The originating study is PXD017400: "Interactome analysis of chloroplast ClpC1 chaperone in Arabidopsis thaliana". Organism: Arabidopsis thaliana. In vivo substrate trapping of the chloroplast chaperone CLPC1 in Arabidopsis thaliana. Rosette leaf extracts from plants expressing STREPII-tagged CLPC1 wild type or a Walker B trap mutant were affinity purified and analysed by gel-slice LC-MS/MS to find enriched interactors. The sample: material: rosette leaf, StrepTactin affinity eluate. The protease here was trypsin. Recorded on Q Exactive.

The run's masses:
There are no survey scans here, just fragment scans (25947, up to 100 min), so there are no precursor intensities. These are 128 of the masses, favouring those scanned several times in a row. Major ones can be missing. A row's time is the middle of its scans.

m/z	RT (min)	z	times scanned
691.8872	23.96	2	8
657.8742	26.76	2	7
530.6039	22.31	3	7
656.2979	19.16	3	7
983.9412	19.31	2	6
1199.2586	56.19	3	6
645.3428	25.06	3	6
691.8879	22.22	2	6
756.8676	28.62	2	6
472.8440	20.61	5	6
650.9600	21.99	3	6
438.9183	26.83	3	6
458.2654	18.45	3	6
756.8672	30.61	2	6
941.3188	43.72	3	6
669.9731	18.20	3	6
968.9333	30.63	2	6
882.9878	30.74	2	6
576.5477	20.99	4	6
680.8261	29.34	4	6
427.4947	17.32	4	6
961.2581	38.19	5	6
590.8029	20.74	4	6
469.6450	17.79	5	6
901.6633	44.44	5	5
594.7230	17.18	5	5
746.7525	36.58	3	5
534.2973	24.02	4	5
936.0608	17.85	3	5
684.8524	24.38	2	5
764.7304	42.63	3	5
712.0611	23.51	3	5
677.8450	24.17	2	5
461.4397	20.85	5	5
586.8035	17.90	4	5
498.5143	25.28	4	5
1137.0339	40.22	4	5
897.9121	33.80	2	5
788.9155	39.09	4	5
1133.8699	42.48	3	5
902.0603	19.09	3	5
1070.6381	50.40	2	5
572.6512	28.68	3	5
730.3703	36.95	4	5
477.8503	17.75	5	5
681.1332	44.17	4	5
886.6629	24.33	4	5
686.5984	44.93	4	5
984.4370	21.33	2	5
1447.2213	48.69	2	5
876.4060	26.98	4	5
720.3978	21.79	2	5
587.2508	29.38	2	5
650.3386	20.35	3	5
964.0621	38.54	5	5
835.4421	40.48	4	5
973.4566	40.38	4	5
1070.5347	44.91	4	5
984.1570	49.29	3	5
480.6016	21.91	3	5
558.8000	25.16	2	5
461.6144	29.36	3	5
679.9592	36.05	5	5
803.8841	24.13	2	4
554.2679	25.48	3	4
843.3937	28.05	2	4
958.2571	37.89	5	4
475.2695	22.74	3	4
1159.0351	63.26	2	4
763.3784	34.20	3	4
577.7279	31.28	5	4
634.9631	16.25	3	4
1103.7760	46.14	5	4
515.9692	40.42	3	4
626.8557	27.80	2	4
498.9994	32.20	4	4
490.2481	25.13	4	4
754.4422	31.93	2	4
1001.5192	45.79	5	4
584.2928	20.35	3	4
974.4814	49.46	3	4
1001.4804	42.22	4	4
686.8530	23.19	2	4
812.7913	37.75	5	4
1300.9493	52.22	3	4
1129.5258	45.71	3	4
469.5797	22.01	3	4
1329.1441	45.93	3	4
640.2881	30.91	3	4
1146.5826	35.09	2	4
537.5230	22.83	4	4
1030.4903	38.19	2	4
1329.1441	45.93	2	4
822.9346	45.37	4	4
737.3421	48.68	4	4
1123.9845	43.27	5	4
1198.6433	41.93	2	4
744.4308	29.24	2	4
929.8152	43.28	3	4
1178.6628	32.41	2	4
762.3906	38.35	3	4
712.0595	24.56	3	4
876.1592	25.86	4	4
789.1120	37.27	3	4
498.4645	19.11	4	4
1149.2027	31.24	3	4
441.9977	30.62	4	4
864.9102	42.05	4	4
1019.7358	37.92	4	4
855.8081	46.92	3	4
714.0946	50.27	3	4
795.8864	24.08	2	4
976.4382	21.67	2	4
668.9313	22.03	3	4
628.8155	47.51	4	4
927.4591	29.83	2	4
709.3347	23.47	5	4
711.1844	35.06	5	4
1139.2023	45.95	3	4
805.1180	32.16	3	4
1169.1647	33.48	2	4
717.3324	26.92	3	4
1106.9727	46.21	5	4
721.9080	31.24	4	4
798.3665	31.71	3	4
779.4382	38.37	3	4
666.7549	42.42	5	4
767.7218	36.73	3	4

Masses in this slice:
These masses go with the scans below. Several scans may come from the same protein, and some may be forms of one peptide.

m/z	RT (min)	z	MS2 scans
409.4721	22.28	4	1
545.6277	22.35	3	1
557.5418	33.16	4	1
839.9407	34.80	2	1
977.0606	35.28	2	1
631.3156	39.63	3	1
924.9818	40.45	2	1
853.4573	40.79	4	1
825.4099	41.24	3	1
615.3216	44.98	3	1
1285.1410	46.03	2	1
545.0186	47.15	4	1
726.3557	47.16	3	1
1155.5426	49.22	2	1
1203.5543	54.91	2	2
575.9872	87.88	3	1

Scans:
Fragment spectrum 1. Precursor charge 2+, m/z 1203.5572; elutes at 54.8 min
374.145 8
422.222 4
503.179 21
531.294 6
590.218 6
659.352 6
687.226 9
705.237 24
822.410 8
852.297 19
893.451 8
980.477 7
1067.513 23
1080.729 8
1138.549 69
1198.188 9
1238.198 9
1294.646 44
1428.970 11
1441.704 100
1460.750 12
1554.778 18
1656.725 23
Identified fragments: 531.294 (y5), 659.352 (y6), 822.410 (y7), 893.451 (y8), 980.477 (y9), 1067.513 (y10), 1138.549 (y11), 1294.646 (y13), 1441.704 (y14), 1554.778 (y15), 503.179 (b4), 590.218 (b5), 705.237 (b6), 852.297 (b7), 687.226 (b6-H2O)
Peptide call: [-17.0265]-QDFESDFIFGVASSAYQIEGGR
Probability correct: 99%

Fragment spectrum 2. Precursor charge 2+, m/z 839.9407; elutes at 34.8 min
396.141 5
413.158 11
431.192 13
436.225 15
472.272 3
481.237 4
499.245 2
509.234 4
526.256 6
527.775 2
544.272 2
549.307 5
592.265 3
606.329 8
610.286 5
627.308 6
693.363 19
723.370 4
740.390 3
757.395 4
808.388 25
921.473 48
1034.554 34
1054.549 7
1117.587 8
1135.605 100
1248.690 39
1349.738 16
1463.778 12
Identified fragments: 436.225 (y4), 549.307 (y5), 606.329 (y6), 693.363 (y7), 808.388 (y8), 921.473 (y9), 1034.554 (y10), 1135.605 (y11), 1248.690 (y12), 1349.738 (y13), 1463.778 (y14), 431.192 (b4), 544.272 (b5), 1117.587 (y11-H2O), 627.308 (b6-H2O), 740.390 (b7-H2O)
Peptide call: TNNTLTIIDSGIGMTK
Probability correct: 99%

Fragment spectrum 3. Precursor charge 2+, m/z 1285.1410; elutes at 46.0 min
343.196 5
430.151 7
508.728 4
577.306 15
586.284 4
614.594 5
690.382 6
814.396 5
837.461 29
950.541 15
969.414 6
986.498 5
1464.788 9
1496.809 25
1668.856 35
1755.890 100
Identified fragments: 577.306 (y5), 690.382 (y6), 837.461 (y7), 950.541 (y8), 1496.809 (y14), 1668.856 (y16), 1755.890 (y17), 343.196 (b4), 586.284 (b6), 814.396 (b8)
Peptide call: TAVAQDDISGDGTTSTVIFIGELMK
Probability correct: 90%

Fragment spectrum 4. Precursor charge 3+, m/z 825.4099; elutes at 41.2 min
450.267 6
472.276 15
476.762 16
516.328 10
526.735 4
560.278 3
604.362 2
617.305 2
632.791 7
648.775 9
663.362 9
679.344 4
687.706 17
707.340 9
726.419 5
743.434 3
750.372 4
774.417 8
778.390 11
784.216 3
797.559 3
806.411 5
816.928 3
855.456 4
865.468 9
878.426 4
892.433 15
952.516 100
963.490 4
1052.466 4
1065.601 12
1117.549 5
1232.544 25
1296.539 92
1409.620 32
Identified fragments: 450.267 (y4), 726.419 (y6), 855.456 (y7), 952.516 (y8), 476.762 (y8++), 1065.601 (y9), 516.328 (b4), 663.362 (b5), 778.390 (b6), 892.433 (b7), 1052.466 (b8), 526.735 (b8++), 1296.539 (b10), 648.775 (b10++), 1409.620 (b11), 1232.544 (b10-CH4SO), 707.340 (int. PEYLGF)
Peptide call: RVFIM[+15.9949]DNC[+57.0215]EDIIPEYLGFVK
Probability correct: 99%

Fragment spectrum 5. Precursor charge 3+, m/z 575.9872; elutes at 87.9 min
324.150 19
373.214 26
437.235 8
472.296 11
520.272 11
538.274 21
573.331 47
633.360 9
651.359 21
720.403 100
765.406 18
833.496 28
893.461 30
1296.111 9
Identified fragments: 373.214 (y3), 472.296 (y4), 573.331 (y5), 720.403 (y6), 833.496 (y7), 324.150 (b2), 437.235 (b3), 538.274 (b4), 651.359 (b5), 765.406 (b6), 893.461 (b7), 520.272 (b4-H2O), 633.360 (b5-H2O)
Peptide call: HWITINQLFTVPTR
Probability correct: 99%

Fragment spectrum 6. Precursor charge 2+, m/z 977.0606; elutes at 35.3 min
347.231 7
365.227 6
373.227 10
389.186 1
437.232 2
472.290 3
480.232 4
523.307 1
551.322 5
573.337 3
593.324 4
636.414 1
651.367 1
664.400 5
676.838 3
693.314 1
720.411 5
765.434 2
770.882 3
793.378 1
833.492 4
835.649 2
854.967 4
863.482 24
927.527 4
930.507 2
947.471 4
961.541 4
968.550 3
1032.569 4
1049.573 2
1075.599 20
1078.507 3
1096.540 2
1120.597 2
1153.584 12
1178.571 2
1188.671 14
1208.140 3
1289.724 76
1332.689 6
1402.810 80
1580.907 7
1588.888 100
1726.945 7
Compared with scan 5, this peptide measures about 227.17 Da heavier. Recurring here: scan 5's y4, y5, y6 and y7. Shifted by that mass: scan 5's b3 to 664.400 (b5 here), b4 to 765.434 (b6 here).
Identified fragments: 373.227 (y3), 472.290 (y4), 573.337 (y5), 720.411 (y6), 833.492 (y7), 961.541 (y8), 1075.599 (y9), 1188.671 (y10), 1289.724 (y11), 1402.810 (y12), 1588.888 (y13), 863.482 (y14++), 927.527 (y15++), 365.227 (b3), 664.400 (b5), 765.434 (b6), 1580.907 (b13), 854.967 (y14-NH3++), 968.550 (parent-NH3++), 437.232 (int. HWI)
Peptide call: VKHWITINQLFTVPTR
Probability correct: 99%

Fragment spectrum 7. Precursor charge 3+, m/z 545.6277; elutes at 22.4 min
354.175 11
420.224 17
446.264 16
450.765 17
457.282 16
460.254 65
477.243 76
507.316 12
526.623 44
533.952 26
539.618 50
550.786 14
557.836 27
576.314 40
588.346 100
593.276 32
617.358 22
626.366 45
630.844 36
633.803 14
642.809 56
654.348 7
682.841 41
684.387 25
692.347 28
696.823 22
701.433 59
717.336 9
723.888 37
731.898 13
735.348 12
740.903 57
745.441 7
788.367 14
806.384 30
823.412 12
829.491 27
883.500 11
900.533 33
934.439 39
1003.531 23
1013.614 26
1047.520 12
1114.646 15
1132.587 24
Identified fragments: 460.254 (y4), 588.346 (y5), 701.433 (y6), 829.491 (y7), 900.533 (y8), 450.765 (y8++), 1013.614 (y9), 507.316 (y9++), 1114.646 (y10), 557.836 (y10++), 626.366 (y11++), 740.903 (y13++), 526.623 (y14+++), 735.348 (b7), 806.384 (b8), 934.439 (b9), 1047.520 (b10), 883.500 (y8-NH3), 617.358 (y11-H2O++), 731.898 (y13-H2O++), 717.336 (b7-H2O), 788.367 (b8-H2O), 539.618 (parent-H2O+++)
Peptide call: GPNDHTIAQIKDAVR
Probability correct: 99%

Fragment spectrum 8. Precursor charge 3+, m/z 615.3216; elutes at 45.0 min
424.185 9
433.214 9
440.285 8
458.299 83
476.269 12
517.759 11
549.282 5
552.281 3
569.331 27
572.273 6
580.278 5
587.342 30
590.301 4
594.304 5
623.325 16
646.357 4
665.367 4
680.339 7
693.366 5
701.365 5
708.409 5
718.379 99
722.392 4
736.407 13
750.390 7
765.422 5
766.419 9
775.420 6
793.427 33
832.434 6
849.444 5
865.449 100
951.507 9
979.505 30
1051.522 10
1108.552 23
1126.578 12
Identified fragments: 458.299 (y4), 587.342 (y5), 718.379 (y6), 865.449 (y7), 1051.522 (y8), 1108.552 (y9), 623.325 (b5), 736.407 (b6), 793.427 (b7), 979.505 (b8), 1126.578 (b9), 440.285 (y4-H2O), 569.331 (y5-H2O), 701.365 (y6-NH3), 517.759 (y8-NH3++), 775.420 (b7-H2O), 708.409 (a6), 951.507 (a8), 424.185 (int. EFF), 552.281 (int. KEFF)
Peptide call: AKEFFLGWFMEPLTK
Probability correct: 99%

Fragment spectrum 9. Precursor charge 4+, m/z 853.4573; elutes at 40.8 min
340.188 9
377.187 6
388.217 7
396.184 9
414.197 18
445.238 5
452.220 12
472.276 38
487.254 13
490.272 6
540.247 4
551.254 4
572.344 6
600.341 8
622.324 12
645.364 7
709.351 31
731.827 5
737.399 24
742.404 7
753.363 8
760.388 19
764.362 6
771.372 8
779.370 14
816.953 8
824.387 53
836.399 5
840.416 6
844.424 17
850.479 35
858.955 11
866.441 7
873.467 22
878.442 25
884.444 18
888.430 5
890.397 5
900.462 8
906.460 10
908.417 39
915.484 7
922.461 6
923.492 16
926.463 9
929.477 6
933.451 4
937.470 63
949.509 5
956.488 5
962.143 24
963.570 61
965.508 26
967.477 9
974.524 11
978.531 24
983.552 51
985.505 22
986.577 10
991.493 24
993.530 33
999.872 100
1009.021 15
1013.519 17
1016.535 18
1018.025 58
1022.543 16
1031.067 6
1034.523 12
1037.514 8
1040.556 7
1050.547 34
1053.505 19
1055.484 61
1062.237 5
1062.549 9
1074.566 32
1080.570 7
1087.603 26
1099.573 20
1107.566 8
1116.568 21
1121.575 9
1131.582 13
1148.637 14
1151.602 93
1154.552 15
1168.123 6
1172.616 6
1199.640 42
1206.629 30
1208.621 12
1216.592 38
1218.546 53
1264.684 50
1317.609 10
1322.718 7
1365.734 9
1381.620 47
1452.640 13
Identified fragments: 452.220 (y4), 622.324 (y6), 709.351 (y7), 824.387 (y8), 937.470 (y9), 1050.547 (y10), 1151.602 (y11), 1264.684 (y12), 1365.734 (y13), 1018.025 (y19++), 1074.566 (y20++), 1199.640 (y22++), 999.872 (y27+++), 414.197 (b4), 753.363 (b7), 900.462 (b8), 1013.519 (b9), 737.399 (b13++), 858.955 (b15++), 949.509 (b26+++), 377.187 (y3-H2O), 388.217 (y4-CH4SO), 760.388 (y8-CH4SO), 873.467 (y9-CH4SO), 1087.603 (y11-CH4SO), 1009.021 (y19-H2O++), 396.184 (b4-H2O), 1121.575 (b20-H2O++), 1172.616 (b21-NH3++), 340.188 (int. PEL), 487.254 (int. PELF), 600.341 (int. PELFI)
Peptide call: LDGQPELFIHIIPDKTNNTLTIIDSGIGM[+15.9949]TK
Probability correct: 99%
Probably co-isolated: ALAAYYFGSEEAM[+15.9949]IR, charge 2, m/z 854.41; its peaks: 764.362 (y6), 908.417 (y8), 1055.484 (y9), 1218.546 (y10), 1381.620 (y11), 1452.640 (y12)

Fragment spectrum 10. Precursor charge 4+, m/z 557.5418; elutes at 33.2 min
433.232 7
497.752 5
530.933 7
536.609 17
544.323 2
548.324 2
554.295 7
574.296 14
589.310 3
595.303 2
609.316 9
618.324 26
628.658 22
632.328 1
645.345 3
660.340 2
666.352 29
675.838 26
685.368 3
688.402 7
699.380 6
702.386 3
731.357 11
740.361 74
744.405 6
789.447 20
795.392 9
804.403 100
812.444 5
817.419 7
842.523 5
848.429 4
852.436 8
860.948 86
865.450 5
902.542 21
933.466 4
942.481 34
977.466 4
Identified fragments: 589.310 (y4), 702.386 (y5), 865.450 (y6), 433.232 (y6++), 497.752 (y7++), 554.295 (y8++), 618.324 (y9++), 675.838 (y10++), 740.361 (y11++), 804.403 (y12++), 536.609 (y12+++), 860.948 (y13++), 574.296 (y13+++), 942.481 (y14++), 628.658 (y14+++), 666.352 (y15+++), 699.380 (y16+++), 685.368 (y5-NH3), 848.429 (y6-NH3), 977.466 (y7-NH3), 609.316 (y9-H2O++), 731.357 (y11-H2O++), 795.392 (y12-H2O++), 852.436 (y13-NH3++), 933.466 (y14-H2O++)
Peptide call: MVLYLKEDQLEYLEERR
Probability correct: 99%

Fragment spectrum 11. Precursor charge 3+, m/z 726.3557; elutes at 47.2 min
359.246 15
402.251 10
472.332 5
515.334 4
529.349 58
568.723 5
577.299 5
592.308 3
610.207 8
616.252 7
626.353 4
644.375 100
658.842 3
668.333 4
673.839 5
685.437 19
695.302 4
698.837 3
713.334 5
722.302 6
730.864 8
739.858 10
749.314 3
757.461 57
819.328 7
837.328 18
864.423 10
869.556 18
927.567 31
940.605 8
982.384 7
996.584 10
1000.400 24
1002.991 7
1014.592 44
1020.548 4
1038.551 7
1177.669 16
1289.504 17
Identified fragments: 359.246 (y3), 472.332 (y4), 529.349 (y5), 644.375 (y6), 757.461 (y7), 927.567 (y9), 1014.592 (y10), 1177.669 (y11), 610.207 (b6), 837.328 (b8), 1000.400 (b9), 996.584 (y10-H2O), 819.328 (b8-H2O), 982.384 (b9-H2O), 1289.504 (b12-H2O)
Peptide call: GINEDGINYYSGLIDGLIAR and an aluminium ion in place of three protons (+23.958 Da), position not fixed by the fragments
Probability correct: 90%

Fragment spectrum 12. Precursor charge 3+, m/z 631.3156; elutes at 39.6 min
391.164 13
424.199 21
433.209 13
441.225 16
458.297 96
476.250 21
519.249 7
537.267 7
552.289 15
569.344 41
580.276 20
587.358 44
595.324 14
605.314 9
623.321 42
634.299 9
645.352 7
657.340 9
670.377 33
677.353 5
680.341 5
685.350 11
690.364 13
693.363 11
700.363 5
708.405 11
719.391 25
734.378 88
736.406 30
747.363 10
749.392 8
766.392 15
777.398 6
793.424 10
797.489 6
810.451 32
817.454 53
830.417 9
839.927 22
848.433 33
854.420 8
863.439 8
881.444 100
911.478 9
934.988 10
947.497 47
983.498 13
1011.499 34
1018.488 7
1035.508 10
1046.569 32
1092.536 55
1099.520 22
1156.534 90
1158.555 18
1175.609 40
Relative to scan 8, this peptide measures about 47.98 Da heavier. The peaks in common include scan 8's b5, b6, b7 and y4. Shifted by that mass: that scan's y8 to 1099.520, y9 to 1156.534.
Identified fragments: 458.297 (y4), 734.378 (y6), 881.444 (y7), 441.225 (y7++), 1099.520 (y8), 1156.534 (y9), 476.250 (b4), 623.321 (b5), 736.406 (b6), 793.424 (b7), 1011.499 (b8), 1158.555 (b9), 670.377 (y6-CH4SO), 863.439 (y7-H2O), 1092.536 (y9-CH4SO), 605.314 (b5-H2O), 595.324 (a5), 708.405 (a6), 983.498 (a8)
Peptide call: AKEFFLGW[+31.9898]FM[+15.9949]EPLTK
Probability correct: 90%

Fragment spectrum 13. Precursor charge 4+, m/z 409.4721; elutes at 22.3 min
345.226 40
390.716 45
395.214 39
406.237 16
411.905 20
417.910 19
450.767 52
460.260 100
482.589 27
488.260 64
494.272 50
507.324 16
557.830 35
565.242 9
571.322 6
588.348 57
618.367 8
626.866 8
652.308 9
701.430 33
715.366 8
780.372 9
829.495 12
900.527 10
Same neutral mass as scan 7, in a different charge state and at about the same time. The peaks in common include scan 7's y4, y5, y6, y7, y8, y8++ and y10++.
Identified fragments: 345.226 (y3), 460.260 (y4), 588.348 (y5), 701.430 (y6), 829.495 (y7), 900.527 (y8), 450.767 (y8++), 557.830 (y10++), 417.910 (y11+++), 494.272 (y13+++), 395.214 (y14++++), 571.322 (y5-NH3), 406.237 (y7-H2O++), 565.242 (int. PNDHT)
Peptide call: GPNDHTIAQIKDAVR
Probability correct: 99%

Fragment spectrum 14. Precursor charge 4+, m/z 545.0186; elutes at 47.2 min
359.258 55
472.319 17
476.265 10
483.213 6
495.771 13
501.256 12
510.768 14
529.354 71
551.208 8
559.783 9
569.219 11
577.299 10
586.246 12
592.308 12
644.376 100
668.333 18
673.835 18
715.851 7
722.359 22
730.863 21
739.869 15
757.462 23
Identified fragments: 472.319 (y4), 529.354 (y5), 668.333 (y6), 476.265 (y9++), 739.869 (y13++), 586.246 (b6), 510.768 (y10-H2O++), 592.308 (y11-H2O++), 673.835 (y12-H2O++), 730.863 (y13-H2O++), 569.219 (b6-NH3)
Peptide call: GINEDGINYYSGLIDGLIAR with an aluminium ion in place of three protons (+23.958 Da) (unlocalised)
Probability correct: 40%
Runners-up: another sequence or form 60%

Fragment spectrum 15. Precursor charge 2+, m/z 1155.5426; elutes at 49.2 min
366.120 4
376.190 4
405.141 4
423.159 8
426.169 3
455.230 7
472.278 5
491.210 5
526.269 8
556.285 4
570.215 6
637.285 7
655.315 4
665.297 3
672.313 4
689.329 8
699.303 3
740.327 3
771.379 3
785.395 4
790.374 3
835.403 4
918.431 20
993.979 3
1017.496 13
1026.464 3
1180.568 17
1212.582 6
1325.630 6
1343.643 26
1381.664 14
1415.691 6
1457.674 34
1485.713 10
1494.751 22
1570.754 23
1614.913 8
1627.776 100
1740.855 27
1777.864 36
Identified fragments: 455.230 (y4), 526.269 (y5), 689.329 (y6), 918.431 (y8), 1017.496 (y9), 1180.568 (y10), 1343.643 (y11), 672.313 (y11++), 1457.674 (y12), 1570.754 (y13), 1627.776 (y14), 1740.855 (y15), 423.159 (b4), 570.215 (b5), 740.327 (b7), 1325.630 (y11-H2O), 405.141 (b4-H2O), 665.297 (b6-H2O), 835.403 (b8-H2O), 376.190 (int. DFL), 426.169 (int. YDF)
Peptide call: GSYDFLGLNYYVTQYAHALD
Probability correct: 99%

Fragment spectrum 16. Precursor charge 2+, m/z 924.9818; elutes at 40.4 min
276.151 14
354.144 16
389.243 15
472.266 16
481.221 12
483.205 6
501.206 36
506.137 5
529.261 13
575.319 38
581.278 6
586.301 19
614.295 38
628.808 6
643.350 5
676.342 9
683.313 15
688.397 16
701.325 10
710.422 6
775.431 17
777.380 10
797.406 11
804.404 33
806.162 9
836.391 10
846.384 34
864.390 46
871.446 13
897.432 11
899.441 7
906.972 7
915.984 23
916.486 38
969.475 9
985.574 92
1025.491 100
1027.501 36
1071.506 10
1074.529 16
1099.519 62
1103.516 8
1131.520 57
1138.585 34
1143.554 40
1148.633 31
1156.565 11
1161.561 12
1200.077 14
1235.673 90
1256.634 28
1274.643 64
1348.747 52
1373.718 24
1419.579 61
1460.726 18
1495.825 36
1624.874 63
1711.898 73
Identified fragments: 276.151 (y2), 389.243 (y3), 575.319 (y4), 688.397 (y5), 775.431 (y6), 985.574 (y8), 1148.633 (y9), 1235.673 (y10), 1348.747 (y11), 1495.825 (y12), 1624.874 (y13), 1711.898 (y14), 354.144 (b3), 501.206 (b4), 614.295 (b5), 701.325 (b6), 864.390 (b7), 481.221 (b8++), 1074.529 (b9), 1161.561 (b10), 581.278 (b10++), 1274.643 (b11), 1460.726 (b12), 483.205 (b4-H2O), 683.313 (b6-H2O), 846.384 (b7-H2O), 1143.554 (b10-H2O), 1256.634 (b11-H2O), 628.808 (b11-H2O++), 586.301 (a5), 836.391 (a7), 915.984 (parent-H2O++), 710.422 (int. PISLWI), 916.486 (parent-H2O++ isotope)
Peptide call: HSEFISYPISLWIEK
Probability correct: 99%

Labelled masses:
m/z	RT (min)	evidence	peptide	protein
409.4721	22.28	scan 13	GPNDHTIAQIKDAVR	CCT6A (or a close relative)
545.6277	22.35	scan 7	GPNDHTIAQIKDAVR	CCT6A (or a close relative)
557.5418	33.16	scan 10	MVLYLKEDQLEYLEERR	HSP90-2
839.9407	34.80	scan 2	TNNTLTIIDSGIGMTK	HSP90-2 (or a close relative)
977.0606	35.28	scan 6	VKHWITINQLFTVPTR	TGG2
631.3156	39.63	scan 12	AKEFFLGW[+31.9898]FM[+15.9949]EPLTK	TGG2
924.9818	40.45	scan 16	HSEFISYPISLWIEK	HSP90-2 (or a close relative)
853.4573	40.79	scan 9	LDGQPELFIHIIPDKTNNTLTIIDSGIGM[+15.9949]TK	HSP90-2 (or a close relative)
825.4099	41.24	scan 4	RVFIM[+15.9949]DNC[+57.0215]EDIIPEYLGFVK	HSP90-2 (or a close relative)
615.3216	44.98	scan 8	AKEFFLGWFMEPLTK	TGG2
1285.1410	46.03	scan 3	TAVAQDDISGDGTTSTVIFIGELMK	CCT6A (or a close relative)
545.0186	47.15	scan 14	GINEDGINYYSGLIDGLIAR with an aluminium ion in place of three protons (+23.958 Da); the site is not settled (only a guess)	TGG2, if the peptide is right
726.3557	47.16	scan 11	GINEDGINYYSGLIDGLIAR + an aluminium ion in place of three protons (+23.958 Da) (site open)	TGG2
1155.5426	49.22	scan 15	GSYDFLGLNYYVTQYAHALD	TGG2
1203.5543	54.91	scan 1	[-17.0265]-QDFESDFIFGVASSAYQIEGGR	TGG2
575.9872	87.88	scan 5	HWITINQLFTVPTR	TGG2

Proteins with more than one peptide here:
- Scans 1, 5, 6, 8, 11, 12 and 15: 6 peptides of Myrosinase 2 (TGG2, Q9C5C2). These scans cover residues 53-74, 142-161, 209-224, 307-321 and 349-368 of its 547 residues. Scan 14 may belong here too.
- Scans 2, 4, 9, 10 and 16: 5 peptides of Heat shock protein 90-2 (HSP90-2, P55737). These scans cover residues 57-87, 174-190, 198-212 and 338-357 of its 699 residues. 4 of the peptides could also come from a close relative.
- Scans 3, 7 and 13: 2 peptides of T-complex protein 1 subunit zeta 1 (CCT6A, Q9M888). These scans cover residues 79-103 and 381-395 of its 535 residues. Each could also come from a close relative.